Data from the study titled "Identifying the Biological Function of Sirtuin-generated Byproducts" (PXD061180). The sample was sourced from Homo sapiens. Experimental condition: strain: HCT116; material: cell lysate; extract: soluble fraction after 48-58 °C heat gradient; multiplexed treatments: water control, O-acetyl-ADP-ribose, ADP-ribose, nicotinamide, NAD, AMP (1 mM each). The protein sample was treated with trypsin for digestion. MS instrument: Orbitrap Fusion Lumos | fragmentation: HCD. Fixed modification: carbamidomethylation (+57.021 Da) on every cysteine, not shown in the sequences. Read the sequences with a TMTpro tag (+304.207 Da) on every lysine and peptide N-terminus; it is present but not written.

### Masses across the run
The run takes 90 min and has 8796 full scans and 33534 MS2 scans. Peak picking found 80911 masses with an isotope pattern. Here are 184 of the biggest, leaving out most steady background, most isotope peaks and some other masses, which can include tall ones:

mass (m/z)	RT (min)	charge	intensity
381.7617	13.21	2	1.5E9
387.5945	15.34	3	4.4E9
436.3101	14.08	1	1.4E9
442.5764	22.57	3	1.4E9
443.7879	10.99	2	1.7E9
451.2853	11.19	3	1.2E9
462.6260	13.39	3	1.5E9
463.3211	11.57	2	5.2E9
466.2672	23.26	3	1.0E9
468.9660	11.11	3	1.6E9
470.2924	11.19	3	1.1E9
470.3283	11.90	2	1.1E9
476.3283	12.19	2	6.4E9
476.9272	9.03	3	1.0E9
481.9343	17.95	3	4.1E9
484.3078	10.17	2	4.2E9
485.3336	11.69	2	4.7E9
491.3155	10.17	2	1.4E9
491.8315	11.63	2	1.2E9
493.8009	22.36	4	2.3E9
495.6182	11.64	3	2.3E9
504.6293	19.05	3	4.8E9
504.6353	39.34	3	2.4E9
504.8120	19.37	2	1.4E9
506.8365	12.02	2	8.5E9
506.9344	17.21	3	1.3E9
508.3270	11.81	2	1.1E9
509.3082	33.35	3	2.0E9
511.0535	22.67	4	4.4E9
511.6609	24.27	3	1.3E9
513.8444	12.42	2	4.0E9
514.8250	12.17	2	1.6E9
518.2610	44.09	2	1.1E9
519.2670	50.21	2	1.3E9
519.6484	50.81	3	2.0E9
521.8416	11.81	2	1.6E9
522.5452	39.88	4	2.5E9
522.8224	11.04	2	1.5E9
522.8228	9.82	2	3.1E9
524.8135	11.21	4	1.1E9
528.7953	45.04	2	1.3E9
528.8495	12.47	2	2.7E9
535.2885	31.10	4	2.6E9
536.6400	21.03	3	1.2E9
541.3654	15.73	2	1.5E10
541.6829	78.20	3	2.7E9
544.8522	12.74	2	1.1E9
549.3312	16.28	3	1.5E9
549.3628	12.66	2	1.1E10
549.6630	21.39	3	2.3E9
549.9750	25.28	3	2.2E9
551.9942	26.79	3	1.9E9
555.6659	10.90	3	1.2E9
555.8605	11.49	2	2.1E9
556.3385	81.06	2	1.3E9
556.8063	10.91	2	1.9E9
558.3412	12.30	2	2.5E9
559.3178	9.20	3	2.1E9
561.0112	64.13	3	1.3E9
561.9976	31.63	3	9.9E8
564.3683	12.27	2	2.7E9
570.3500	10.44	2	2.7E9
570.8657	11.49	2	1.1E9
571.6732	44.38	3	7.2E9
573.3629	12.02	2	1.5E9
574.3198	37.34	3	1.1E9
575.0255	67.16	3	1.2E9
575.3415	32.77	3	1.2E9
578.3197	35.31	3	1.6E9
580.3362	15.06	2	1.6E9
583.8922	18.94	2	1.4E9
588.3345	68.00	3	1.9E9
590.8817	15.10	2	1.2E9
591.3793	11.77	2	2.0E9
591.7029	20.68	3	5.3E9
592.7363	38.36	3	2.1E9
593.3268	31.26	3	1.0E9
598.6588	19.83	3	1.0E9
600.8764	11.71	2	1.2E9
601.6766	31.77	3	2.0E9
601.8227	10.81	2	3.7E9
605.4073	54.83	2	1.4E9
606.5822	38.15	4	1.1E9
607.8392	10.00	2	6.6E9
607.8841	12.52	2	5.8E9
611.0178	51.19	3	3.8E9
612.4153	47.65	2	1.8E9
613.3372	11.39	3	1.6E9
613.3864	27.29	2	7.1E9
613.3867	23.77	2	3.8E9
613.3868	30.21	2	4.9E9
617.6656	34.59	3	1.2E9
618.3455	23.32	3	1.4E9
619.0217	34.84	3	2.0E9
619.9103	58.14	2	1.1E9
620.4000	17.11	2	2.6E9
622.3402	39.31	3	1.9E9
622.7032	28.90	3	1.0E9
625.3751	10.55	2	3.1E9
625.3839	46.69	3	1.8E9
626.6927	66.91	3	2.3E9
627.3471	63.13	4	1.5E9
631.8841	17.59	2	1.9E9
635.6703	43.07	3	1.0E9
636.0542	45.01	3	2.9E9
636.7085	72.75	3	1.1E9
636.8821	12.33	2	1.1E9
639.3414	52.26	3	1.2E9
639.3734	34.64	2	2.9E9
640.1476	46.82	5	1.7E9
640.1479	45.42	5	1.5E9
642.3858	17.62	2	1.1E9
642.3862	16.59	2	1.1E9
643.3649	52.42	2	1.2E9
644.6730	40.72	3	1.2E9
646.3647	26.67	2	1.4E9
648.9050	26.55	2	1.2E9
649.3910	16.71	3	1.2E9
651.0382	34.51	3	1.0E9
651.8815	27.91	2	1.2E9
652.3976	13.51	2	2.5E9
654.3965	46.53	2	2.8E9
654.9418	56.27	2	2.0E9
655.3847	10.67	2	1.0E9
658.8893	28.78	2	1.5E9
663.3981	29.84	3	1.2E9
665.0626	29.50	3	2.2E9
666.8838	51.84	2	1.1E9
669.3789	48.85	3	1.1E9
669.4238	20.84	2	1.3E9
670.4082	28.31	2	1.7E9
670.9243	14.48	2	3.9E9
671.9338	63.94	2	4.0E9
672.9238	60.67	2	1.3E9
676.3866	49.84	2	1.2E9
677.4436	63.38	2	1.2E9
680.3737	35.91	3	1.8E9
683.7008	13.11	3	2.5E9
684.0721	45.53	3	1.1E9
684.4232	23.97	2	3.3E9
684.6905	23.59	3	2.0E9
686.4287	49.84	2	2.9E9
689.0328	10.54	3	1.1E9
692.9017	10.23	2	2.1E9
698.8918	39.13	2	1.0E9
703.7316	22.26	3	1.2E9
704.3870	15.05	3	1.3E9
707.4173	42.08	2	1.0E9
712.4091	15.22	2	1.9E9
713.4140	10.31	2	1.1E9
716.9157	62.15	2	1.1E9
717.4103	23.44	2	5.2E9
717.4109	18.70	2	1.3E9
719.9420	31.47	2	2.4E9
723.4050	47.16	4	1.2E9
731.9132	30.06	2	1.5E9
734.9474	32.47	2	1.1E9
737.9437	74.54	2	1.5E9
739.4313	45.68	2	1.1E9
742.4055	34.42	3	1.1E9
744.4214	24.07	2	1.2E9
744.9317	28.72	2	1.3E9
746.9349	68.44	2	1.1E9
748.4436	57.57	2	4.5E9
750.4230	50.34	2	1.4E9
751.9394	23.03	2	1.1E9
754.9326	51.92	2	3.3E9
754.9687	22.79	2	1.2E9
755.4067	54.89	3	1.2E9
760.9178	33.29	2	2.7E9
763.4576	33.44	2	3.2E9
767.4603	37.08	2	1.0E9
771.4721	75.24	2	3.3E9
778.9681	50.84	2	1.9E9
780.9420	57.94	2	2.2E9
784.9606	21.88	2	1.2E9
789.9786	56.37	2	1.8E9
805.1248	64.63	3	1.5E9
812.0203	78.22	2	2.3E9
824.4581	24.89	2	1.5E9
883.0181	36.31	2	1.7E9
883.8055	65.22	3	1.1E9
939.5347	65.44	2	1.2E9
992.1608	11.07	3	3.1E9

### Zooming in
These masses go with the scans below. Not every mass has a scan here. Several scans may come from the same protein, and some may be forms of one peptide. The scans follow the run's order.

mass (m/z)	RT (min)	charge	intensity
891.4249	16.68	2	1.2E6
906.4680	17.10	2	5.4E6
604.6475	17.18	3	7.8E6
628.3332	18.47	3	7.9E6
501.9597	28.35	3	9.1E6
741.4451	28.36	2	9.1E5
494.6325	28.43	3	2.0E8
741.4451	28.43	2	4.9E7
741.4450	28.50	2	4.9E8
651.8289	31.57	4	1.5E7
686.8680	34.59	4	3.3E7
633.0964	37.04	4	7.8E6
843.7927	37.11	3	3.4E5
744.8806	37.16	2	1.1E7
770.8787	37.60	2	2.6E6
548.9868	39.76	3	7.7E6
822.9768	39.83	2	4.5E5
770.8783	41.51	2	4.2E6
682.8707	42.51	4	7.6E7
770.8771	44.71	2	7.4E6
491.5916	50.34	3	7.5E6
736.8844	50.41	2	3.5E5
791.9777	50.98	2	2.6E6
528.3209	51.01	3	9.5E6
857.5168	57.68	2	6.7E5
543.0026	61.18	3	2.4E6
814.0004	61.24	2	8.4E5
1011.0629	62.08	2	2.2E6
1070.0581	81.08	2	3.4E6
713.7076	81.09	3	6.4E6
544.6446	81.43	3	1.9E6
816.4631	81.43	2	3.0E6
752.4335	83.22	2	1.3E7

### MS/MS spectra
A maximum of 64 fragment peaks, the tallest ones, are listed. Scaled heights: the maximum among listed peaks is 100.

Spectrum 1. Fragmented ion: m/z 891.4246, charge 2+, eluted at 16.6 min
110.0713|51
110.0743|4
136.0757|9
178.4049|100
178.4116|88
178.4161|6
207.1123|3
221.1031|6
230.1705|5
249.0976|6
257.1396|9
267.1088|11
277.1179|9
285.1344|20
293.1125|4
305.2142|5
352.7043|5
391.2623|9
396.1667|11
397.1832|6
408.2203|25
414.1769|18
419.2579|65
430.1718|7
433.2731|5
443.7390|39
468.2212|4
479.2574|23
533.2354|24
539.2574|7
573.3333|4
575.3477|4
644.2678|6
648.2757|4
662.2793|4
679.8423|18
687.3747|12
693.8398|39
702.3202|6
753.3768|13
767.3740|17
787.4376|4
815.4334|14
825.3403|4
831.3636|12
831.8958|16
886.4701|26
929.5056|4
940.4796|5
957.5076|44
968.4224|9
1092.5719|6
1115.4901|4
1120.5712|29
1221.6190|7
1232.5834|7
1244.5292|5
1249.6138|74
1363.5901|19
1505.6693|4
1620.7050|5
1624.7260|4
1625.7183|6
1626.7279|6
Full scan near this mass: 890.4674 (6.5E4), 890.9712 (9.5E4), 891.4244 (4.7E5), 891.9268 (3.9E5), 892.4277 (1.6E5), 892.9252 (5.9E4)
Marked peaks: y4+ at 533.2354, y5+ +E at 662.2793, y6+ +Y at 825.3403, y12+ at 1363.5901, b1+ +N at 419.2579, b3+ +PG at 573.3333, b4+ +N at 687.3747, b5+ +Q at 815.4334, b6+ +A at 886.4701, b7+ +A at 957.5076, b8+ +Y at 1120.5712, b9+ +E at 1249.6138, b10++ +H at 693.8398, b11++ +F at 767.3740, b12++ +E at 831.8958, y5-H2O+ at 644.2678, b7-NH3+ at 940.4796, b9-NH3+ at 1232.5834, a1+ at 391.2623, a5+ at 787.4376, a8+ at 1092.5719, a9+ at 1221.6190, int. EH-H2O at 249.0976, int. HF-CO at 257.1396, int. EH at 267.1088, int. FE at 277.1179, int. HF at 285.1344, int. YE at 293.1125, int. EHF-H2O at 396.1667, int. PGNQ at 397.1832, int. EHF at 414.1769, int. YEH at 430.1718, int. PGNQA at 468.2212, int. PGNQAA at 539.2574, imm(H) at 110.0713, imm(Y) at 136.0757, whole tag at 305.2142
Matches:
  NPGNQAAYEHFET - 0.99

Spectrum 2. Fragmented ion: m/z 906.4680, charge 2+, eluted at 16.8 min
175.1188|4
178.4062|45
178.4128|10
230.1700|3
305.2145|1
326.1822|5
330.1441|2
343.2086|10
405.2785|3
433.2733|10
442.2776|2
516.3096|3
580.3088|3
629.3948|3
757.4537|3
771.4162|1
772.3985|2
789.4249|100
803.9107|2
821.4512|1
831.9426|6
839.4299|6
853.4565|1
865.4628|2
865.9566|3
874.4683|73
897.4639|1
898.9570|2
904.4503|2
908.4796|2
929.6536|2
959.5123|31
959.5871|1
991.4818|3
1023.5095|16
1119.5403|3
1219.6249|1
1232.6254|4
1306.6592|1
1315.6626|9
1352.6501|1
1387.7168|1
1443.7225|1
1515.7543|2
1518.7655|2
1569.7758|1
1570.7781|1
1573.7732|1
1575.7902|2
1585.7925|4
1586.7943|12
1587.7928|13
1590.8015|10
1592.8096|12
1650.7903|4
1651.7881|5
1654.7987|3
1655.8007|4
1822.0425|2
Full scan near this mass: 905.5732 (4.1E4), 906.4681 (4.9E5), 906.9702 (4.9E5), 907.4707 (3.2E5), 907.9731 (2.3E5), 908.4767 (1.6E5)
Marked peaks: y1+ +R at 175.1188, y3+ +PA at 343.2086, y4+ +V at 442.2776, y7+ +PYS at 789.4249, y8+ +D at 904.4503, y9+ +S at 991.4818, y10+ +Q at 1119.5403, y11+ +L at 1232.6254, b1+ +Q at 433.2733, b2+ +M(ox) at 580.3088, b4+ +LQ at 821.4512, b5+ +S at 908.4796, b6+ +D at 1023.5095, y3-NH3+ at 326.1822, y7-H2O+ at 771.4162, y7-NH3+ at 772.3985, y12-CH4SO+ at 1315.6626, b2-CH4SO+ at 516.3096, b3-CH4SO+ at 629.3948, b4-CH4SO+ at 757.4537, b6-CH4SO+ at 959.5123, b8-CH4SO+ at 1219.6249, b9-CH4SO+ at 1306.6592, b9-H2O+ at 1352.6501, a1+ at 405.2785, parent-CH4SO++ at 874.4683, parent-H2O++ at 897.4639, whole tag at 305.2145
Matches:
  QM(ox)LQSDPYSVPAR - 0.99

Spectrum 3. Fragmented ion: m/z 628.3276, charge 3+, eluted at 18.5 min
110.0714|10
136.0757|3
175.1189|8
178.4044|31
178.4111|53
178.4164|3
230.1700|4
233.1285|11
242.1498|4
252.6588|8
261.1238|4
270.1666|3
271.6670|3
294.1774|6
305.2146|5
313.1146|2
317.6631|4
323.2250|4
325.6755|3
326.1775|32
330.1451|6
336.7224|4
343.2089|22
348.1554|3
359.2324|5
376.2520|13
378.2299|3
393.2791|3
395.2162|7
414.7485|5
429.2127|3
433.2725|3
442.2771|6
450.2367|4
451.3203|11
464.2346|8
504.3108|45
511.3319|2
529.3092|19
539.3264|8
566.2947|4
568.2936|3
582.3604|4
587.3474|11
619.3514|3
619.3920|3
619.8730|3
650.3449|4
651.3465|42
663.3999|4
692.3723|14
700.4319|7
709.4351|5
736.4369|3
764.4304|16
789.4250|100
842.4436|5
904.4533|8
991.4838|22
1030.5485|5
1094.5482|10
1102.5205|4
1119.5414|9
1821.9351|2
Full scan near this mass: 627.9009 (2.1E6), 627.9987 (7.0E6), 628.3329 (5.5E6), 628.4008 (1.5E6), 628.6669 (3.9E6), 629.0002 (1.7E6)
Relative to scan 2, this peptide measures about 71.04 Da heavier. Recurring here: that scan's y1+, y3+, y4+, y7+, y8+, y9+ and y10+. Moved by the same mass: scan 2's b1+ to 504.3108 (b2+ here), b2+ to 651.3465 (b3+ here), b6+ to 1094.5482 (b7+ here).
Marked peaks: y1+ +R at 175.1189, y3+ +PA at 343.2089, y4+ +V at 442.2771, y5+ +S at 529.3092, y6+ +Y at 692.3723, y7+ +P at 789.4250, y7++ at 395.2162, y8+ +D at 904.4533, y9+ +S at 991.4838, y10+ +Q at 1119.5414, b1+ +A at 376.2520, b2+ +Q at 504.3108, b3+ +M(ox) at 651.3465, b4+ +L at 764.4304, b7+ +QSD at 1094.5482, y10-NH3+ at 1102.5205, b3-CH4SO+ at 587.3474, b4-CH4SO+ at 700.4319, b7-CH4SO+ at 1030.5485, a4+ at 736.4369, int. PY-CO at 233.1285, int. LQ at 242.1498, int. PY at 261.1238, int. PYS-H2O at 330.1451, int. PYS at 348.1554, imm(Y) at 136.0757, whole tag at 305.2146
Matches:
  AQM(ox)LQSDPYSVPAR - 0.99

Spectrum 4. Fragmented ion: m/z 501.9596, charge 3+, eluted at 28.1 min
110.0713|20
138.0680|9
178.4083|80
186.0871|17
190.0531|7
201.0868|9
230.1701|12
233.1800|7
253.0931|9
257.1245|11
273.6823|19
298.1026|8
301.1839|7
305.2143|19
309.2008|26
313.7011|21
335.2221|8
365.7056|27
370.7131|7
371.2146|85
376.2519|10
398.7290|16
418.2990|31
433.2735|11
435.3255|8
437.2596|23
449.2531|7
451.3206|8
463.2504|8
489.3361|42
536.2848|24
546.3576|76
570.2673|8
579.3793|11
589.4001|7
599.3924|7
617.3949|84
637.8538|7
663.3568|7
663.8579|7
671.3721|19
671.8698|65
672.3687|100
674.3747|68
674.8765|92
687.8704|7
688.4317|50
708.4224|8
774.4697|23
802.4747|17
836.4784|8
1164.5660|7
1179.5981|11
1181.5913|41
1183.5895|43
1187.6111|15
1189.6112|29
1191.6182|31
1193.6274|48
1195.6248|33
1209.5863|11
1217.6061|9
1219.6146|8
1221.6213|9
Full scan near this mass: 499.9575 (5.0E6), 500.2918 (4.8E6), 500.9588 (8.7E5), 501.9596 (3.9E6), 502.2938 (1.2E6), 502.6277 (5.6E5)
Marked peaks: y1+ +K at 451.3206, y3+ +AG at 579.3793, y4++ +E(na) at 365.7056, b1+ +Q at 433.2735, b2+ +I at 546.3576, b4+ +LD at 774.4697, whole tag at 305.2143
Matches:
  QILDEAGK, carrying a sodium ion in place of a proton (+21.982 Da) at an undetermined site - 0.40

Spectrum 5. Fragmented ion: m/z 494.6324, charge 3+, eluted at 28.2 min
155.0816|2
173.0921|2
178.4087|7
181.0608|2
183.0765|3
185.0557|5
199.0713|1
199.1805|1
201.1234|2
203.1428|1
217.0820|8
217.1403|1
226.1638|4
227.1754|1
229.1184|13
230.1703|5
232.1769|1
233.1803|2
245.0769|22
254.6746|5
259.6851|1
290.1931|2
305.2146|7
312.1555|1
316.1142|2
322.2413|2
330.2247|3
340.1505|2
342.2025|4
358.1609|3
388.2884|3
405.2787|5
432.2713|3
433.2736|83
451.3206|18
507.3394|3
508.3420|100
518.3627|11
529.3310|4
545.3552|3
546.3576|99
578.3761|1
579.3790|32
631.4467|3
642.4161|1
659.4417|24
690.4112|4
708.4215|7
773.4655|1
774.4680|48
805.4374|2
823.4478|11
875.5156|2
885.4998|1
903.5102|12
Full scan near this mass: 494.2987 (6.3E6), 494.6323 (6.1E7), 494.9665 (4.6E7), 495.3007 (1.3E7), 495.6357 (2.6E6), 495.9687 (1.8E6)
Marked peaks: y1+ +K at 451.3206, y1++ at 226.1638, y2+ +G at 508.3420, y2++ at 254.6746, y3+ +A at 579.3790, y3++ at 290.1931, y4+ +E at 708.4215, y5+ +D at 823.4478, b1+ +Q at 433.2736, b2+ +I at 546.3576, b3+ +L at 659.4417, b4+ +D at 774.4680, b5+ +E at 903.5102, y4-H2O+ at 690.4112, y5-H2O+ at 805.4374, b2-NH3+ at 529.3310, b3-NH3+ at 642.4161, b5-H2O+ at 885.4998, a1+ at 405.2787, a2+ at 518.3627, a3+ at 631.4467, a5+ at 875.5156, int. IL-CO at 199.1805, int. LD-CO at 201.1234, int. DE-CO at 217.0820, int. IL at 227.1754, int. LD at 229.1184, int. DE at 245.0769, int. DEA at 316.1142, int. LDE-H2O at 340.1505, int. ILD at 342.2025, int. LDE at 358.1609, whole tag at 305.2146
Matches:
  QILDEAGK - 0.99

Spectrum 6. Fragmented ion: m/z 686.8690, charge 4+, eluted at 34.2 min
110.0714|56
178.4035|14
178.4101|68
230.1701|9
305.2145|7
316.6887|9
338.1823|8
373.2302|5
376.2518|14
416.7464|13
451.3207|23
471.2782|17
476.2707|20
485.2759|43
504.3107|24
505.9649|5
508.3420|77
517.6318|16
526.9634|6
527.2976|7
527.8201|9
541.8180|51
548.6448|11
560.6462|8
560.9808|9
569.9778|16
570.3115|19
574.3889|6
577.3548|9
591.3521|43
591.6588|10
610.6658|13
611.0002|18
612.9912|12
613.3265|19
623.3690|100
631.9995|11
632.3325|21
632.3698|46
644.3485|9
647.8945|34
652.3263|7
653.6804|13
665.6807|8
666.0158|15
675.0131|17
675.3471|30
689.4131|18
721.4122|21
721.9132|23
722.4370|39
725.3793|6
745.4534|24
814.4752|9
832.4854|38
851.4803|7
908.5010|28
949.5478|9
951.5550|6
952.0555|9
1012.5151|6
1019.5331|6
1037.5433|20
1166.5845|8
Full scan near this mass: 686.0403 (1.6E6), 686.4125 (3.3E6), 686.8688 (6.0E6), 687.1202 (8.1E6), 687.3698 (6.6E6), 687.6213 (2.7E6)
Marked peaks: y1+ +K at 451.3207, y2+ +G at 508.3420, y3+ +D at 623.3690, y4+ +V at 722.4370, y5+ +E at 851.4803, y6+ +G at 908.5010, y7+ +E at 1037.5433, y8+ +E at 1166.5845, y9++ +H at 652.3263, b1+ +A at 376.2518, b2+ +Q at 504.3107, b3+ +Q at 632.3698, b4+ +I at 745.4534, b5+ +S at 832.4854, b6++ +H at 485.2759, b7++ +L at 541.8180, b8++ +V at 591.3521, b9++ +I at 647.8945, b10++ +M(ox) at 721.4122, b11+++ +H at 526.9634, b12+++ +E at 569.9778, b13+++ +E at 612.9912, b14+++ +G at 631.9995, b15+++ +E at 675.0131, y7-H2O+ at 1019.5331, b5-H2O+ at 814.4752, b6-H2O++ at 476.2707, int. ISH at 338.1823, imm(H) at 110.0714, whole tag at 305.2145, b11+++ iso1 at 527.2976, b12+++ iso1 at 570.3115, b13+++ iso1 at 613.3265, b14+++ iso1 at 632.3325, b15+++ iso1 at 675.3471, b10++ iso1 at 721.9132
Matches:
  AQQISHLVIM(ox)HEEGEVDGK - 0.99

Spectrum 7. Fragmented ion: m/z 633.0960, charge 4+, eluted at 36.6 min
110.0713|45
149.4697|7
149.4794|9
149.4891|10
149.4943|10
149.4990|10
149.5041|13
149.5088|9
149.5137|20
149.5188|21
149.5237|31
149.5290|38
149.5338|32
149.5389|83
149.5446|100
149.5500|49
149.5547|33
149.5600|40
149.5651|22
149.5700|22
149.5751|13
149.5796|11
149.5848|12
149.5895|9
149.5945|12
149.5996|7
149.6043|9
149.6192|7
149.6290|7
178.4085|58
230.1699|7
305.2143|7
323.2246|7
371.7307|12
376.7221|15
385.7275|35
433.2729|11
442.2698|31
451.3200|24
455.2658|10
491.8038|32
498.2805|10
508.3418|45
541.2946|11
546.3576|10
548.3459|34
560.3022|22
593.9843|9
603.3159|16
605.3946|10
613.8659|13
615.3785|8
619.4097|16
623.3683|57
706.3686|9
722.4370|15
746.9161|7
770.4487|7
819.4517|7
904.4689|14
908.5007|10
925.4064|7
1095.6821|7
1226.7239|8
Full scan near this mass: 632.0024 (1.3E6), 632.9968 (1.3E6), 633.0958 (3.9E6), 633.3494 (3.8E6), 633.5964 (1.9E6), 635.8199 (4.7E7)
Against scan 6, the neutral mass is about 215.09 Da lighter. Recurring here: that scan's y1+, y2+, y3+, y4+ and y6+. Moved by the same mass, divided by the ion's charge: that scan's b10++ to 613.8659 (b8++ here), b11+++ to 455.2658 (b9+++ here), b12+++ to 498.2805 (b10+++ here), b13+++ to 541.2946 (b11+++ here), b14+++ to 560.3022 (b12+++ here).
Marked peaks: y1+ +K at 451.3200, y2+ +G at 508.3418, y3+ +D at 623.3683, y4+ +V at 722.4370, y6+ +GE at 908.5007, b1+ +Q at 433.2729, b2+ +I at 546.3576, b4+ +SH at 770.4487, b4++ at 385.7275, b5++ +L at 442.2698, b6++ +V at 491.8038, b7+ +I at 1095.6821, b7++ at 548.3459, b8+ +M at 1226.7239, b8++ at 613.8659, b9+++ +H at 455.2658, b10++ +E at 746.9161, b10+++ at 498.2805, b11+++ +E at 541.2946, b12+++ +G at 560.3022, b13++ +E at 904.4689, b13+++ at 603.3159, b3-H2O+ at 615.3785, b4-H2O++ at 376.7221, a3+ at 605.3946, imm(H) at 110.0713, whole tag at 305.2143
Matches:
  QISHLVIMHEEGEVDGK - 0.99

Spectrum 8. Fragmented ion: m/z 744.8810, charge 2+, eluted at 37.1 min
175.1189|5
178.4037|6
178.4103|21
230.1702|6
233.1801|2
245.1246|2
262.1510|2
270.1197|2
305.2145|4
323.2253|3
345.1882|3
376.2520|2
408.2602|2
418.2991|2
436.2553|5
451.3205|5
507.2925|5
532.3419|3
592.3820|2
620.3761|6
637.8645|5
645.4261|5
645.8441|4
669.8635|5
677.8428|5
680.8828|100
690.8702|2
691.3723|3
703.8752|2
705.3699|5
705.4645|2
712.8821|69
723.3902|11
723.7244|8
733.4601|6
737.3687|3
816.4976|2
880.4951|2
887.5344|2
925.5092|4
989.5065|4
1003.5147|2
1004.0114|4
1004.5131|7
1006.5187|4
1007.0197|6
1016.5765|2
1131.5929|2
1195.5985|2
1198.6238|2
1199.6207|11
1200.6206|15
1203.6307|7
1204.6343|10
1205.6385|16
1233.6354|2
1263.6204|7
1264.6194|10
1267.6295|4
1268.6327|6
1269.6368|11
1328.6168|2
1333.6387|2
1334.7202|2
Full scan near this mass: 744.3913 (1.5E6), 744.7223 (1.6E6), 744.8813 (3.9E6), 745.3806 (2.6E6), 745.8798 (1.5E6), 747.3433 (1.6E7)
Marked peaks: y1+ +R at 175.1189, y2+ +S at 262.1510, b1+ +M at 436.2553, b2+ +A at 507.2925, b3+ +L at 620.3761, b4+ +L at 733.4601, b5+ +M(ox) at 880.4951, y2-NH3+ at 245.1246, y3-CH4SO+ at 345.1882, y9-CH4SO+ at 989.5065, b5-CH4SO+ at 816.4976, b6-CH4SO+ at 887.5344, b7-CH4SO+ at 1016.5765, a1+ at 408.2602, a3+ at 592.3820, a4+ at 705.4645, parent-CH4SO++ at 712.8821, whole tag at 305.2145
Matches:
  MALLM(ox)AEM(ox)SR - 0.90

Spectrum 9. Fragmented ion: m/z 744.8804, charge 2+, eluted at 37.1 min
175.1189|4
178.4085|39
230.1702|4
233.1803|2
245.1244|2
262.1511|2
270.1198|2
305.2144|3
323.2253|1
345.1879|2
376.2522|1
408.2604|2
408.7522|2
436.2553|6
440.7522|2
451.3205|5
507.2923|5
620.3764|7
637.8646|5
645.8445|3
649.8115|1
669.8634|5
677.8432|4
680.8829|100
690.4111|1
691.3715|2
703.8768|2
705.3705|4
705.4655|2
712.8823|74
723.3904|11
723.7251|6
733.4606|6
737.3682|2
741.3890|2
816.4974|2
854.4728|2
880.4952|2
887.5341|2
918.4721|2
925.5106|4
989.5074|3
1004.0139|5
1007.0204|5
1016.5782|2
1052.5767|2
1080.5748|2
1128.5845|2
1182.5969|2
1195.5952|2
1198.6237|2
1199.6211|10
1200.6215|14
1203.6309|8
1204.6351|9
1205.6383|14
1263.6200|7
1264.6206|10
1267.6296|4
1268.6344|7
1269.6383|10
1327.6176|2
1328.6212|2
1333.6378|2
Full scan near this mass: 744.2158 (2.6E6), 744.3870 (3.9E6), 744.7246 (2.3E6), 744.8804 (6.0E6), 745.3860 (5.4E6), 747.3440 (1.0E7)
Same precursor as scan 8 and at about the same time. Shared peaks include scan 8's b1+, b2+, b3+, b4+, b5+, y1+ and y2+.
Marked peaks: y1+ +R at 175.1189, y2+ +S at 262.1511, b1+ +M at 436.2553, b2+ +A at 507.2923, b3+ +L at 620.3764, b4+ +L at 733.4606, b5+ +M(ox) at 880.4952, b7+ +AE at 1080.5748, y2-NH3+ at 245.1244, y3-CH4SO+ at 345.1879, y8-CH4SO+ at 918.4721, y9-CH4SO+ at 989.5074, b5-CH4SO+ at 816.4974, b6-CH4SO+ at 887.5341, b7-CH4SO+ at 1016.5782, a1+ at 408.2604, a4+ at 705.4655, a7+ at 1052.5767, parent-CH4SO++ at 712.8823, whole tag at 305.2144
Matches:
  MALLM(ox)AEM(ox)SR - 0.90

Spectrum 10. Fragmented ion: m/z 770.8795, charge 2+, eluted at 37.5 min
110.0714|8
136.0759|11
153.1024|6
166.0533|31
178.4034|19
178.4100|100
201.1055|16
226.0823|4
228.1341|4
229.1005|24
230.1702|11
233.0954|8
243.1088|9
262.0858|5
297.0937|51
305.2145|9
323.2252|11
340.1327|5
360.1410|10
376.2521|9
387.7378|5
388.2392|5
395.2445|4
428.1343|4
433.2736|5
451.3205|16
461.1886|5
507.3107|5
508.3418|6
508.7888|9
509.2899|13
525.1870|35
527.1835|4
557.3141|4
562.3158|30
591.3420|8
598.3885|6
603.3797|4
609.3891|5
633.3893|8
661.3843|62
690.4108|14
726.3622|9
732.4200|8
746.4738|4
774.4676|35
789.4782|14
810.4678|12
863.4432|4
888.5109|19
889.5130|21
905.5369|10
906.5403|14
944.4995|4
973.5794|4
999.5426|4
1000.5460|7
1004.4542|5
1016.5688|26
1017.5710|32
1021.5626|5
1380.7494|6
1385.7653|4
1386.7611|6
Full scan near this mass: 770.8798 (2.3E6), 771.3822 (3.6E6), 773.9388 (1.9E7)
Marked peaks: y1+ +M(ox) at 166.0533, y2+ +M at 297.0937, y3+ +M at 428.1343, y4+ +P at 525.1870, b1+ +A at 376.2521, b2+ +G at 433.2736, b3+ +E at 562.3158, b4+ +V at 661.3843, b5+ +I at 774.4676, b6+ +N at 888.5109, b7+ +Q at 1016.5688, y2-CH4SO+ at 233.0954, y4-CH4SO+ at 461.1886, b7-NH3+ at 999.5426, a4+ at 633.3893, a5+ at 746.4738, int. PMM at 360.1410, whole tag at 305.2145, b6+ iso1 at 889.5130, b7+ iso1 at 1017.5710
Matches:
  AGEVINQPMMM(ox) - 0.95

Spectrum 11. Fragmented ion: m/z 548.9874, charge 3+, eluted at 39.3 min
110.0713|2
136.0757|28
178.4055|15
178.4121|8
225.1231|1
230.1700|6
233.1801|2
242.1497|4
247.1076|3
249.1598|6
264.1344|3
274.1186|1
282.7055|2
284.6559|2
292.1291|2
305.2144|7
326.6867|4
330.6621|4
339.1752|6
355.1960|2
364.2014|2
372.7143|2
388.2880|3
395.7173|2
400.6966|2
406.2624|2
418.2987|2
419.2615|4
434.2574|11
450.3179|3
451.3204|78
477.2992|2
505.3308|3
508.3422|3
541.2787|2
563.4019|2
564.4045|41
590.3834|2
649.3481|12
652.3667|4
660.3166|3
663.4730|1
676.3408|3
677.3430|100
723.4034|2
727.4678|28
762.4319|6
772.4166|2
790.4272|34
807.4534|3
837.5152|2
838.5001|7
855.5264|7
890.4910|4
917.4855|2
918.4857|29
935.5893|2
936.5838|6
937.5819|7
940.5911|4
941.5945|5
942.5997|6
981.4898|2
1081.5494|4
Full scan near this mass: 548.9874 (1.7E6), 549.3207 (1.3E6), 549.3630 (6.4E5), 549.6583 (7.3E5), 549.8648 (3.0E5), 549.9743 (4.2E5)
Marked peaks: y1+ +K at 451.3204, y2+ +L at 564.4045, y2++ at 282.7055, y3+ +Y at 727.4678, y4+ +Q at 855.5264, b1+ +E at 434.2574, b3+ +NE at 677.3430, b4+ +L at 790.4272, b5+ +Q at 918.4857, b6+ +Y at 1081.5494, y4-H2O+ at 837.5152, y4-NH3+ at 838.5001, b3-NH3+ at 660.3166, b4-H2O+ at 772.4166, a1+ at 406.2624, a3+ at 649.3481, a4+ at 762.4319, a5+ at 890.4910, int. LQ at 242.1497, int. QY-CO at 264.1344, int. QY at 292.1291, imm(Y) at 136.0757, whole tag at 305.2144
Matches:
  ENELQYLK - 0.99

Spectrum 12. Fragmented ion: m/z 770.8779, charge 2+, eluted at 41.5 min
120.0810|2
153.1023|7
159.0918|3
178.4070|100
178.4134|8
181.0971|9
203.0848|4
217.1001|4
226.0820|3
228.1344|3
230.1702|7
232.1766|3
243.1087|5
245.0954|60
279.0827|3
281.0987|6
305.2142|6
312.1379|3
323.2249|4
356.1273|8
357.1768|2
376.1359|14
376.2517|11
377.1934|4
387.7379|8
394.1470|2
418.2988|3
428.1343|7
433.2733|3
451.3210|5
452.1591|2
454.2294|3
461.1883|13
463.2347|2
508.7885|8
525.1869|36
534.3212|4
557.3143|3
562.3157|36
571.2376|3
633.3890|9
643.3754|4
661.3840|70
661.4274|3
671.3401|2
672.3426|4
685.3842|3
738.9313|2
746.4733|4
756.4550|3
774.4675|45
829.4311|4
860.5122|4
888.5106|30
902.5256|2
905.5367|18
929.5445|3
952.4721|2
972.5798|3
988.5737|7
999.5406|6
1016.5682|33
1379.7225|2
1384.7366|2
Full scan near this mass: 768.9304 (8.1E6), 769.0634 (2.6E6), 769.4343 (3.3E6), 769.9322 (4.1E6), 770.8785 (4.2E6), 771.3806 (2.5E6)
Same precursor as scan 10, but 4 min later. A modification may sit on another residue here, which would move the fragments between the two sites. Shared peaks include scan 10's b2+, b3+, b4+, b5+, b6+, b7+, y3+ and y4+.
Marked peaks: y2+ +MM at 281.0987, y3+ +M(ox) at 428.1343, y4+ +P at 525.1869, b1+ +A at 376.2517, b2+ +G at 433.2733, b3+ +E at 562.3157, b4+ +V at 661.3840, b5+ +I at 774.4675, b6+ +N at 888.5106, b7+ +Q at 1016.5682, y4-CH4SO+ at 461.1883, b4-H2O+ at 643.3754, b5-H2O+ at 756.4550, b7-NH3+ at 999.5406, a3+ at 534.3212, a4+ at 633.3890, a5+ at 746.4733, a6+ at 860.5122, a7+ at 988.5737, int. PM(ox)-CO at 217.1001, int. IN at 228.1344, int. NQ at 243.1087, int. PM(ox) at 245.0954, int. M(ox)M at 279.0827, int. PM(ox)M at 376.1359, whole tag at 305.2142
Matches:
  AGEVINQPM(ox)MM - 0.70
  AGEVINQPMM(ox)M - 0.25

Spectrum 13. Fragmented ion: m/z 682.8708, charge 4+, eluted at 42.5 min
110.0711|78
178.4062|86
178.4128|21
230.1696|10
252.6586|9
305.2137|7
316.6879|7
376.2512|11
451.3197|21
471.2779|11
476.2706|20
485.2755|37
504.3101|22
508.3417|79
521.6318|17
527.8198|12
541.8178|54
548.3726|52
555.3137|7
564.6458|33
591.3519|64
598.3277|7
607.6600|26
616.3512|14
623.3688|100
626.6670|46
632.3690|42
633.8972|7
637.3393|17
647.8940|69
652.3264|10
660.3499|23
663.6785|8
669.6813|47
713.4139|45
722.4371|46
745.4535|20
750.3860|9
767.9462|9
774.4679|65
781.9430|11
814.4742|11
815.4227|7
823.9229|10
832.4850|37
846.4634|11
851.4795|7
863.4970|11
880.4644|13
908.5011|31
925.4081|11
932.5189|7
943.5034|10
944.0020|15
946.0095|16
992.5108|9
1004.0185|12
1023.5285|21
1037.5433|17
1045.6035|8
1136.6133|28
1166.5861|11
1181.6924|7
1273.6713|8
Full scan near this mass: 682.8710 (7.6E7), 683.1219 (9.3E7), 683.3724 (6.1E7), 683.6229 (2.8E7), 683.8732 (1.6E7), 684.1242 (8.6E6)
Compared with scan 6, this peptide measures about 15.99 Da lighter. Shared peaks include scan 6's y2+, y3+, y4+, y5+, y6+, y7+, y8+ and y9++. Shifted by that mass, divided by the ion's charge: scan 6's b10++ to 713.4139, b11+++ to 521.6318, b12+++ to 564.6458, b13+++ to 607.6600, b14+++ to 626.6670.
Marked peaks: y1+ +K at 451.3197, y2+ +G at 508.3417, y3+ +D at 623.3688, y4+ +V at 722.4371, y5+ +E at 851.4795, y6+ +G at 908.5011, y7+ +E at 1037.5433, y8+ +E at 1166.5861, y9++ +H at 652.3264, y12++ +VIM at 823.9229, y13++ +L at 880.4644, y15++ +SH at 992.5108, b1+ +A at 376.2512, b2+ +Q at 504.3101, b3+ +Q at 632.3690, b4+ +I at 745.4535, b5+ +S at 832.4850, b6++ +H at 485.2755, b7++ +L at 541.8178, b8+ +V at 1181.6924, b8++ at 591.3519, b9++ +I at 647.8940, b10++ +M at 713.4139, b11++ +H at 781.9430, b11+++ at 521.6318, b12++ +E at 846.4634, b12+++ at 564.6458, b13+++ +E at 607.6600, b14+++ +G at 626.6670, b15++ +E at 1004.0185, b15+++ at 669.6813, b5-H2O+ at 814.4742, b6-H2O++ at 476.2706, imm(H) at 110.0711, whole tag at 305.2137
Matches:
  AQQISHLVIMHEEGEVDGK - 0.99

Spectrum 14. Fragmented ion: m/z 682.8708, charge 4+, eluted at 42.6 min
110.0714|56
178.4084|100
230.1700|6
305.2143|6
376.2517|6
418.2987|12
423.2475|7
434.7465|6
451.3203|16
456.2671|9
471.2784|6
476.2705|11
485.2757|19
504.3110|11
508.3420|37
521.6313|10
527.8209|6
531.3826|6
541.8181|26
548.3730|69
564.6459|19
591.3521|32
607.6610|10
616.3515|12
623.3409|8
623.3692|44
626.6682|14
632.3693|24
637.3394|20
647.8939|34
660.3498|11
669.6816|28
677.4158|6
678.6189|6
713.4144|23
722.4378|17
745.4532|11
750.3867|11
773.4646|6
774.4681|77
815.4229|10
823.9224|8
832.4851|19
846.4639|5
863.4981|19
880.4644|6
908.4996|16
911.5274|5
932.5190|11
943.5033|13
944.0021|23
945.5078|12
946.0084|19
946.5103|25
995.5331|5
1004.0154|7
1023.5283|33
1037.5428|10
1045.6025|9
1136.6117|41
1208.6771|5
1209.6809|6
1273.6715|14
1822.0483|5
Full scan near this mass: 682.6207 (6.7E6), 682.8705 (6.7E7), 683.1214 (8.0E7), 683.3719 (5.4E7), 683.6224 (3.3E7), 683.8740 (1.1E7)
The same precursor as scan 13 and at about the same time. The peaks in common include that scan's y1+, y2+, y3+, y4+, y6+, y7+, y12++ and y13++.
Marked peaks: y1+ +K at 451.3203, y2+ +G at 508.3420, y3+ +D at 623.3692, y4+ +V at 722.4378, y6+ +GE at 908.4996, y7+ +E at 1037.5428, y12++ at 823.9224, y13++ +L at 880.4644, b1+ +A at 376.2517, b2+ +Q at 504.3110, b3+ +Q at 632.3693, b4+ +I at 745.4532, b5+ +S at 832.4851, b6++ +H at 485.2757, b7++ +L at 541.8181, b8++ +V at 591.3521, b9++ +I at 647.8939, b10++ +M at 713.4144, b11+++ +H at 521.6313, b12++ +E at 846.4639, b12+++ at 564.6459, b13+++ +E at 607.6610, b14+++ +G at 626.6682, b15++ +E at 1004.0154, b15+++ at 669.6816, b6-H2O++ at 476.2705, parent-NH3++++ at 678.6189, imm(H) at 110.0714, whole tag at 305.2143
Matches:
  AQQISHLVIMHEEGEVDGK - 0.99

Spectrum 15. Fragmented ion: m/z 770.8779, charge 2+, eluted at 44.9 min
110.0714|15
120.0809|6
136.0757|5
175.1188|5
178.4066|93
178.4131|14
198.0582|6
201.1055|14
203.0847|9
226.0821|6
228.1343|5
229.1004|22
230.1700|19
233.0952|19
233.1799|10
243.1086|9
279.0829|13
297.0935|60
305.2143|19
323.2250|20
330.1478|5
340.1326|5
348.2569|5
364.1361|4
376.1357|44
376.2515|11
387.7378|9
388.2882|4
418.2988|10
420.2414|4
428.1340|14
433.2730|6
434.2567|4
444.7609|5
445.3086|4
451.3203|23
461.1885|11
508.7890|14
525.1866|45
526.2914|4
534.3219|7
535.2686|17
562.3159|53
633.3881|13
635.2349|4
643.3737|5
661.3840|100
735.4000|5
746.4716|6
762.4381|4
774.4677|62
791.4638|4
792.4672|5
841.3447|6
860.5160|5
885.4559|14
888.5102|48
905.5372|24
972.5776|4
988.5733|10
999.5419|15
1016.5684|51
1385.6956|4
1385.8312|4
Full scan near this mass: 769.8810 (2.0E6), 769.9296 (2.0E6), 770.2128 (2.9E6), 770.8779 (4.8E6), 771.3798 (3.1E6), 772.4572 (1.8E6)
Same precursor as scan 10, but 7 min later. A modification may sit on another residue here, which would move the fragments between the two sites. Shared peaks include that scan's b3+, b4+, b5+, b6+, b7+, y2+, y3+ and y4+.
Marked peaks: y2+ +M(ox)M at 297.0935, y3+ +M at 428.1340, y4+ +P at 525.1866, b1+ +A at 376.2515, b2+ +G at 433.2730, b3+ +E at 562.3159, b4+ +V at 661.3840, b5+ +I at 774.4677, b6+ +N at 888.5102, b7+ +Q at 1016.5684, y2-CH4SO+ at 233.0952, y2-H2O+ at 279.0829, y3-CH4SO+ at 364.1361, y4-CH4SO+ at 461.1885, b4-H2O+ at 643.3737, b7-NH3+ at 999.5419, a1+ at 348.2569, a3+ at 534.3219, a4+ at 633.3881, a5+ at 746.4716, a6+ at 860.5160, a7+ at 988.5733, int. PM-CO at 201.1055, int. IN at 228.1343, int. PM at 229.1004, int. NQ at 243.1086, int. PMM(ox) at 376.1357, whole tag at 305.2143
Matches:
  AGEVINQPMM(ox)M - 0.85
  AGEVINQPMMM(ox) - 0.15

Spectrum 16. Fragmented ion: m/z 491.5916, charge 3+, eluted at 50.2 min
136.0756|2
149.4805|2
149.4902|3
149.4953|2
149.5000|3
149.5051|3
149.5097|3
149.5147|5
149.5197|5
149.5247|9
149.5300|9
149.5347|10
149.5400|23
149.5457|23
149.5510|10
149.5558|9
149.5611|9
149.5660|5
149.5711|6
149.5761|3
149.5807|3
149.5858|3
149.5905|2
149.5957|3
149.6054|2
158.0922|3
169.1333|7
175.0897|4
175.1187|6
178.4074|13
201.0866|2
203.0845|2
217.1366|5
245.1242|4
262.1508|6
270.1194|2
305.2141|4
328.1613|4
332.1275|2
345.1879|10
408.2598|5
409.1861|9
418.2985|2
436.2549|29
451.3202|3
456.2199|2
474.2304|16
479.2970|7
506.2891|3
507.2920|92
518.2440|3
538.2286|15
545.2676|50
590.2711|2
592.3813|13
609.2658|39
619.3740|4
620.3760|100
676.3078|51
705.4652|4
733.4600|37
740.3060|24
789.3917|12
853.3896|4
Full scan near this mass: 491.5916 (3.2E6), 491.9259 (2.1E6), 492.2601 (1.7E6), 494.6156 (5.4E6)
Relative to scan 9, this peptide measures about 15.99 Da lighter. Recurring here: that scan's b1+, b2+, b3+, b4+, y1+ and y2+.
Marked peaks: y1+ +R at 175.1187, y2+ +S at 262.1508, y3+ +M(ox) at 409.1861, y4+ +E at 538.2286, y5+ +A at 609.2658, y6+ +M at 740.3060, y7+ +L at 853.3896, b1+ +M at 436.2549, b2+ +A at 507.2920, b3+ +L at 620.3760, b4+ +L at 733.4600, y1-NH3+ at 158.0922, y2-NH3+ at 245.1242, y3-CH4SO+ at 345.1879, y4-CH4SO+ at 474.2304, y5-CH4SO+ at 545.2676, y6-CH4SO+ at 676.3078, y7-CH4SO+ at 789.3917, a1+ at 408.2598, a2+ at 479.2970, a3+ at 592.3813, a4+ at 705.4652, int. MA-CO at 175.0897, int. AE at 201.0866, int. MA at 203.0845, int. MAE at 332.1275, whole tag at 305.2141
Matches:
  MALLMAEM(ox)SR - 0.99

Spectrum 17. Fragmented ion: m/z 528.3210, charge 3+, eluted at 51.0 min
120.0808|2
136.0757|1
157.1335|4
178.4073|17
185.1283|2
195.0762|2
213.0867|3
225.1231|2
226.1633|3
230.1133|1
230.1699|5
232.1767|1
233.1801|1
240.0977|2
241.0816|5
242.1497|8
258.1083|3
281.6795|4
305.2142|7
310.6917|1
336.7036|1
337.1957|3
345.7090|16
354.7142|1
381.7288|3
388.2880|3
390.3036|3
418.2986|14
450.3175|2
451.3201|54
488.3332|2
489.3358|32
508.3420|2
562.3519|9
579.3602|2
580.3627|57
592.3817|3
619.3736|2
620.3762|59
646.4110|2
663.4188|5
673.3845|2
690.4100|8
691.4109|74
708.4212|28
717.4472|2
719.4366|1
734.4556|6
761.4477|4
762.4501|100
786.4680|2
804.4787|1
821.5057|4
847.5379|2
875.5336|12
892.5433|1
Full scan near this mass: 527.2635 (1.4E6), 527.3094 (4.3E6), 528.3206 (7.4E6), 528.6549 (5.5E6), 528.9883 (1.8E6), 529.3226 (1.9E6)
Marked peaks: y1+ +K at 451.3201, y1++ at 226.1633, y2+ +E at 580.3627, y3+ +Q at 708.4212, y3++ at 354.7142, y4+ +L at 821.5057, y5+ +A at 892.5433, b1+ +L at 418.2986, b2+ +A at 489.3358, b3+ +M at 620.3762, b4+ +A at 691.4109, b5+ +A at 762.4501, b6+ +L at 875.5336, y2-H2O+ at 562.3519, y2-H2O++ at 281.6795, y3-H2O+ at 690.4100, y3-H2O++ at 345.7090, y4-NH3+ at 804.4787, a1+ at 390.3036, a3+ at 592.3817, a4+ at 663.4188, a5+ at 734.4556, a6+ at 847.5379, int. AL-CO at 157.1335, int. AL at 185.1283, int. QE-CO at 230.1133, int. QE-H2O at 240.0977, int. LQ at 242.1497, int. QE at 258.1083, whole tag at 305.2142
Matches:
  LAMAALQEK - 0.99

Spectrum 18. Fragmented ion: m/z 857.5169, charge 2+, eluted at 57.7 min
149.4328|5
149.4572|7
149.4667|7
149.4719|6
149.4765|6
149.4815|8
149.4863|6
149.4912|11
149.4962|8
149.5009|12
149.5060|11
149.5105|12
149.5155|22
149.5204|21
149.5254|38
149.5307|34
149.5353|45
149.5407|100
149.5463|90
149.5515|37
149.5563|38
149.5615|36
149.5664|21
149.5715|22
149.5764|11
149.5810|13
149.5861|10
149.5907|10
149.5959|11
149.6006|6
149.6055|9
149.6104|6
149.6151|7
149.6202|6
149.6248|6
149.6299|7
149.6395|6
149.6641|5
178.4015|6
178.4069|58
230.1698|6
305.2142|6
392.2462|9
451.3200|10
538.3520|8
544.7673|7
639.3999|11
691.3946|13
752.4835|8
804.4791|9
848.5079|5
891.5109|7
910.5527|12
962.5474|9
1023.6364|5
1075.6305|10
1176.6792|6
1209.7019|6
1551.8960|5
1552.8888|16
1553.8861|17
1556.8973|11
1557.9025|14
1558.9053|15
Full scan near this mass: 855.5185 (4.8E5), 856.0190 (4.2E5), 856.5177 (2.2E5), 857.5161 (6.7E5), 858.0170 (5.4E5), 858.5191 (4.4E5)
Marked peaks: y1+ +K at 451.3200, y2+ +S at 538.3520, y3+ +T at 639.3999, y4+ +L at 752.4835, y6+ +SA at 910.5527, y7+ +I at 1023.6364, y9+ +GE at 1209.7019, b1+ +S at 392.2462, b4+ +LGE at 691.3946, b5+ +I at 804.4791, b6+ +S at 891.5109, b7+ +A at 962.5474, b8+ +L at 1075.6305, b9+ +T at 1176.6792, parent-H2O++ at 848.5079, whole tag at 305.2142
Matches:
  SLGEISALTSK - 0.90

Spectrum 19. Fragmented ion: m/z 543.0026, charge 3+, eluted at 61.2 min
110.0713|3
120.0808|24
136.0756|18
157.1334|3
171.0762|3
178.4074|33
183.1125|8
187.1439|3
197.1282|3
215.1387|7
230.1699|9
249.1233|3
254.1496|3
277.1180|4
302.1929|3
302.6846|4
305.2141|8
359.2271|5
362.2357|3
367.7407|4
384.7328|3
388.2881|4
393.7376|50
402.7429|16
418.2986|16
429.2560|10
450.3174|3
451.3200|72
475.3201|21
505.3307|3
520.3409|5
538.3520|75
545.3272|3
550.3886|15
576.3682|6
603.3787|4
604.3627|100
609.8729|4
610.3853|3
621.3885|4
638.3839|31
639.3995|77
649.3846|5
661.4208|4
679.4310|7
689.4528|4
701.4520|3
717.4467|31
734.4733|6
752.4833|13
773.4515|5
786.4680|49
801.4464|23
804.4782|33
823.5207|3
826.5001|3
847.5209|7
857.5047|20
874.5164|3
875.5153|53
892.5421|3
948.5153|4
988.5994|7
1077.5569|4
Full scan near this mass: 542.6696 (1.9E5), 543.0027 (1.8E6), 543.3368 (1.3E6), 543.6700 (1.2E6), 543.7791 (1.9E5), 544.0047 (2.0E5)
Against scan 18, the neutral mass is about 87.03 Da lighter. The peaks in common include that scan's y1+, y2+, y3+ and y4+. Shifted by that mass: that scan's b4+ to 604.3627 (b3+ here), b5+ to 717.4467 (b4+ here), b6+ to 804.4782 (b5+ here), b7+ to 875.5153 (b6+ here), b8+ to 988.5994 (b7+ here).
Marked peaks: y1+ +K at 451.3200, y2+ +S at 538.3520, y3+ +T at 639.3995, y4+ +L at 752.4833, y5+ +A at 823.5207, b1+ +L at 418.2986, b2+ +G at 475.3201, b3+ +E at 604.3627, b4+ +I at 717.4467, b5+ +S at 804.4782, b6+ +A at 875.5153, b7+ +L at 988.5994, y2-H2O+ at 520.3409, y3-H2O+ at 621.3885, y4-H2O+ at 734.4733, y4-H2O++ at 367.7407, y6-H2O+ at 892.5421, b5-H2O+ at 786.4680, b6-H2O+ at 857.5047, a3+ at 576.3682, a4+ at 689.4528, a6+ at 847.5209, int. LT-CO at 187.1439, int. LT-H2O at 197.1282, int. LT at 215.1387, whole tag at 305.2141
Matches:
  LGEISALTSK - 0.99

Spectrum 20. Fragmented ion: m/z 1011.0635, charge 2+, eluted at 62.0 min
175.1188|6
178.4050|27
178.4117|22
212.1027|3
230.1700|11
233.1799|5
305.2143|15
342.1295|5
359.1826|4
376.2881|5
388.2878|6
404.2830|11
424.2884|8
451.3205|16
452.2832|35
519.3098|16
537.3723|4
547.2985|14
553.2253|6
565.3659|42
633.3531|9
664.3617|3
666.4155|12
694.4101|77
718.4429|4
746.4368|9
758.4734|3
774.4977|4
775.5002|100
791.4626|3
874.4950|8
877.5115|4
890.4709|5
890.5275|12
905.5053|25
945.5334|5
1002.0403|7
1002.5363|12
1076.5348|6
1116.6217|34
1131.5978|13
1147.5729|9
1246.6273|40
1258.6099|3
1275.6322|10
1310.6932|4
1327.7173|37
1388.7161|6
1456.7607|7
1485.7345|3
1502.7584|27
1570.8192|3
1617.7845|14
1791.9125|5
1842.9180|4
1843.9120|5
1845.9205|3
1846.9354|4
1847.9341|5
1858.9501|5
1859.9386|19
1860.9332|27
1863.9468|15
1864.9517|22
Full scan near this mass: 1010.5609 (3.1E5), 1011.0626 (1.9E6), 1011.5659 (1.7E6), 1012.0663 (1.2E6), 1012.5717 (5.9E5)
Marked peaks: y1+ +K at 451.3205, y4+ +PLN at 775.5002, y5+ +D at 890.5275, y7+ +PE at 1116.6217, y9+ +PN at 1327.7173, y9++ at 664.3617, b1+ +F at 452.2832, b2+ +L at 565.3659, b3+ +E at 694.4101, b4+ +P at 791.4626, b5+ +N at 905.5053, b7+ +PE at 1131.5978, b8+ +D at 1246.6273, b10+ +PL at 1456.7607, b11+ +N at 1570.8192, y4-NH3+ at 758.4734, y9-NH3+ at 1310.6932, a1+ at 424.2884, a2+ at 537.3723, a3+ at 666.4155, a5+ at 877.5115, int. PN at 212.1027, int. PED at 342.1295, int. PNPED at 553.2253, whole tag at 305.2143
Matches:
  FLEPNPEDPLNK - 0.99

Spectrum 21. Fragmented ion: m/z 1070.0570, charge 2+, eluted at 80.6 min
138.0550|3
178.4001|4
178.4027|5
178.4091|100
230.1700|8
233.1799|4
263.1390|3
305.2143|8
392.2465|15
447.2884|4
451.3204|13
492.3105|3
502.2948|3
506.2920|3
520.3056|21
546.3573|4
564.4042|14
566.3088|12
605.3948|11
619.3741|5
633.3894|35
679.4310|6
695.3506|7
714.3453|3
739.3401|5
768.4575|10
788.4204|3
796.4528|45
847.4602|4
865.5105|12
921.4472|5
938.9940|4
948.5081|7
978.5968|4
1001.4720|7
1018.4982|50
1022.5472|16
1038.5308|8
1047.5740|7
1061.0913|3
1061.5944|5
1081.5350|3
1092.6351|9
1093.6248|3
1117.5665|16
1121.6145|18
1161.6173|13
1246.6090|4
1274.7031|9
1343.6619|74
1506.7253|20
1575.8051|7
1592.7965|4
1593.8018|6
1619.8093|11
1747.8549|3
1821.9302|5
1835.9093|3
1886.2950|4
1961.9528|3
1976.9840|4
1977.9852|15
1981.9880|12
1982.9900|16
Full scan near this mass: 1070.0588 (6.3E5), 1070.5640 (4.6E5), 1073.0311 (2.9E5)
Marked peaks: y2+ +PF at 263.1390, y4+ +FR at 566.3088, y5+ +E at 695.3506, y7+ +PE at 921.4472, y8+ +P at 1018.4982, y9+ +V at 1117.5665, y10+ +E at 1246.6090, y11+ +P at 1343.6619, y12+ +Y at 1506.7253, y13+ +L at 1619.8093, y14+ +Q at 1747.8549, b1+ +S at 392.2465, b2+ +Q at 520.3056, b3+ +L at 633.3894, b4+ +Y at 796.4528, b6+ +PE at 1022.5472, b7+ +V at 1121.6145, b13++ at 938.9940, y8-NH3+ at 1001.4720, b2-H2O+ at 502.2948, a2+ at 492.3105, a3+ at 605.3948, a4+ at 768.4575, a7+ at 1093.6248, whole tag at 305.2143
Matches:
  SQLYPEVPPEEFRPF - 0.99

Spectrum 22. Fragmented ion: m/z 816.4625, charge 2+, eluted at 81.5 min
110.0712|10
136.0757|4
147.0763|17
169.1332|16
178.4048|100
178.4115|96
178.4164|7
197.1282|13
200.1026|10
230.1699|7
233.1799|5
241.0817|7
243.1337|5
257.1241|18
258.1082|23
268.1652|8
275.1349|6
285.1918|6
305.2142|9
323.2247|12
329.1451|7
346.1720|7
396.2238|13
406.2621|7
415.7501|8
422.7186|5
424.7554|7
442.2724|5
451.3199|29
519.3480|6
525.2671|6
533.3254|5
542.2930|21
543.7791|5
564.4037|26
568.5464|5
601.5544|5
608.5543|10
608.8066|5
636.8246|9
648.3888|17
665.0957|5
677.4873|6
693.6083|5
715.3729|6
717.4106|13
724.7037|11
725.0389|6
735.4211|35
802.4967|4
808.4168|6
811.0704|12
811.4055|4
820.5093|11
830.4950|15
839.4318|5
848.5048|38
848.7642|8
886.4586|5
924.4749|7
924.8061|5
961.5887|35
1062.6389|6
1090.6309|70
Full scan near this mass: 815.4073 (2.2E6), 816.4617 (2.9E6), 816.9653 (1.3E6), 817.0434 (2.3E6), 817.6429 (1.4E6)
Marked peaks: y1+ +Q at 147.0763, y2+ +Q at 275.1349, y3+ +A at 346.1720, y5+ +PV at 542.2930, b1+ +T at 406.2621, b2+ +I at 519.3480, b3+ +E at 648.3888, b4+ +S at 735.4211, b5+ +I at 848.5048, b6+ +L at 961.5887, b7+ +E at 1090.6309, y2-H2O+ at 257.1241, y2-NH3+ at 258.1082, y3-NH3+ at 329.1451, y5-NH3+ at 525.2671, b4-H2O+ at 717.4106, b5-H2O+ at 830.4950, a5+ at 820.5093, a7+ at 1062.6389, int. PVA at 268.1652, int. PVAQ at 396.2238, whole tag at 305.2142
Matches:
  TIESILEPVAQQ - 0.99

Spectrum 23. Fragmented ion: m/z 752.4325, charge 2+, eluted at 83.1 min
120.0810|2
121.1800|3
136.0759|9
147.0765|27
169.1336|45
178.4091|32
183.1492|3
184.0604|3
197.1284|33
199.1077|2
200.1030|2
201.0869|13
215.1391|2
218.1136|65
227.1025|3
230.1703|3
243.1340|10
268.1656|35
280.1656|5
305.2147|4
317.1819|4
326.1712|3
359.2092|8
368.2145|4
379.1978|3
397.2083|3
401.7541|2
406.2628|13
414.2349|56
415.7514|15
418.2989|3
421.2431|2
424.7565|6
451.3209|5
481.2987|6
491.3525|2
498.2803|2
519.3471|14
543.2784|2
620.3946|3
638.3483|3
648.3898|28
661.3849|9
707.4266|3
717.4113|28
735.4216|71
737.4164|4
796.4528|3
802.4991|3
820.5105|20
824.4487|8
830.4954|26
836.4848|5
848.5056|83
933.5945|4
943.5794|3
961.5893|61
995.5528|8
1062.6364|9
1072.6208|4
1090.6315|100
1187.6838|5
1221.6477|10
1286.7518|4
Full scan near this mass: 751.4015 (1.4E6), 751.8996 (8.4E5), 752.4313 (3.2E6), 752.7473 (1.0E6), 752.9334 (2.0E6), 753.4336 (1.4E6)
Relative to scan 22, the neutral mass is about 128.06 Da lighter. Shared peaks include scan 22's b1+, b2+, b3+, b4+, b5+, b6+, b7+ and y1+. Moved by the same mass: that scan's y3+ to 218.1136 (y2+ here), y5+ to 414.2349 (y4+ here).
Marked peaks: y1+ +Q at 147.0765, y2+ +A at 218.1136, y3+ +V at 317.1819, y4+ +P at 414.2349, y5+ +E at 543.2784, b1+ +T at 406.2628, b2+ +I at 519.3471, b3+ +E at 648.3898, b4+ +S at 735.4216, b5+ +I at 848.5056, b6+ +L at 961.5893, b7+ +E at 1090.6315, b8+ +P at 1187.6838, b9+ +V at 1286.7518, y2-H2O+ at 200.1030, y2-NH3+ at 201.0869, y4-NH3+ at 397.2083, y6-H2O+ at 638.3483, b4-H2O+ at 717.4113, b5-H2O+ at 830.4954, b6-H2O+ at 943.5794, b7-H2O+ at 1072.6208, a2+ at 491.3525, a3+ at 620.3946, a4+ at 707.4266, a5+ at 820.5105, a6+ at 933.5945, a7+ at 1062.6364, int. PV-CO at 169.1336, int. PV at 197.1284, int. EP-CO at 199.1077, int. IE-CO at 215.1391, int. EP at 227.1025, int. IE at 243.1340, int. PVA at 268.1656, int. EPV at 326.1712, whole tag at 305.2147
Matches:
  TIESILEPVAQ - 0.99

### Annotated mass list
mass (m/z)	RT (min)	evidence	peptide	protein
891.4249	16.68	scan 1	NPGNQAAYEHFET	VCL
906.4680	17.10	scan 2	QM(ox)LQSDPYSVPAR	VCL
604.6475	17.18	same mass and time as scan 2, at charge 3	QM(ox)LQSDPYSVPAR	VCL
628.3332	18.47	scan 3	AQM(ox)LQSDPYSVPAR	VCL
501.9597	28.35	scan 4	QILDEAGK and a sodium ion in place of a proton (+21.982 Da), position not fixed by the fragments (only a guess)	VCL, if the peptide is right
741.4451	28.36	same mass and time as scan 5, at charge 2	QILDEAGK	VCL
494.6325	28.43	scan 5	QILDEAGK	VCL
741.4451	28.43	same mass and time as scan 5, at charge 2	QILDEAGK	VCL
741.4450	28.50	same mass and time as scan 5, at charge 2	QILDEAGK	VCL
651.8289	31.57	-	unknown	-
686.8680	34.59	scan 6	AQQISHLVIM(ox)HEEGEVDGK	VCL
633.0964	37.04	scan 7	QISHLVIMHEEGEVDGK	VCL
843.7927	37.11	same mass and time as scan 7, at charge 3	QISHLVIMHEEGEVDGK	VCL
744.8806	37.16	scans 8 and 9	MALLM(ox)AEM(ox)SR	VCL
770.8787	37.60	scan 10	AGEVINQPMMM(ox)	VCL
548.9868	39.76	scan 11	ENELQYLK	TRIOBP
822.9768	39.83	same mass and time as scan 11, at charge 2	ENELQYLK	TRIOBP
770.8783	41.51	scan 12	AGEVINQPM(ox)MM (site uncertain)	VCL
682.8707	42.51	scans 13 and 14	AQQISHLVIMHEEGEVDGK	VCL
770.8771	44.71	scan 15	AGEVINQPMM(ox)M (site uncertain)	VCL
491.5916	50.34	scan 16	MALLMAEM(ox)SR	VCL
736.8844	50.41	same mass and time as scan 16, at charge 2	MALLMAEM(ox)SR	VCL
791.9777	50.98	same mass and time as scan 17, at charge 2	LAMAALQEK	TRIOBP
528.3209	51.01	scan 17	LAMAALQEK	TRIOBP
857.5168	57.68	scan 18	SLGEISALTSK	VCL
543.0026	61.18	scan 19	LGEISALTSK	VCL
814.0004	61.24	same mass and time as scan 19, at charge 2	LGEISALTSK	VCL
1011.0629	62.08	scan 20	FLEPNPEDPLNK	UBE2M
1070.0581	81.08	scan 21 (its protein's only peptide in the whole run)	SQLYPEVPPEEFRPF	COMMD1 (rests on one peptide)
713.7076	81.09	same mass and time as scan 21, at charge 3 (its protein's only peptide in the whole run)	SQLYPEVPPEEFRPF	COMMD1 (rests on one peptide)
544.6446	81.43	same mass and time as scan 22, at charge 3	TIESILEPVAQQ	VCL
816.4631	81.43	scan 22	TIESILEPVAQQ	VCL
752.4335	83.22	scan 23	TIESILEPVAQ	VCL

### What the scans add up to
- Scans 1, 2, 3, 5, 6, 7, 8, 9, 10, 12, 13, 14, 15, 16, 18, 19, 22 and 23: 12 peptides of Vinculin (VCL, P18206). These scans cover residues 8-35, 92-105, 301-308, 434-444, 685-697, 890-900 and 994-1003 of its 1134 residues. Scan 4 may belong here too.
- Scans 11 and 17: 2 peptides of TRIO and F-actin-binding protein (TRIOBP, Q9H2D6). These scans cover residues 2290-2297 and 2348-2356 of its 2365 residues.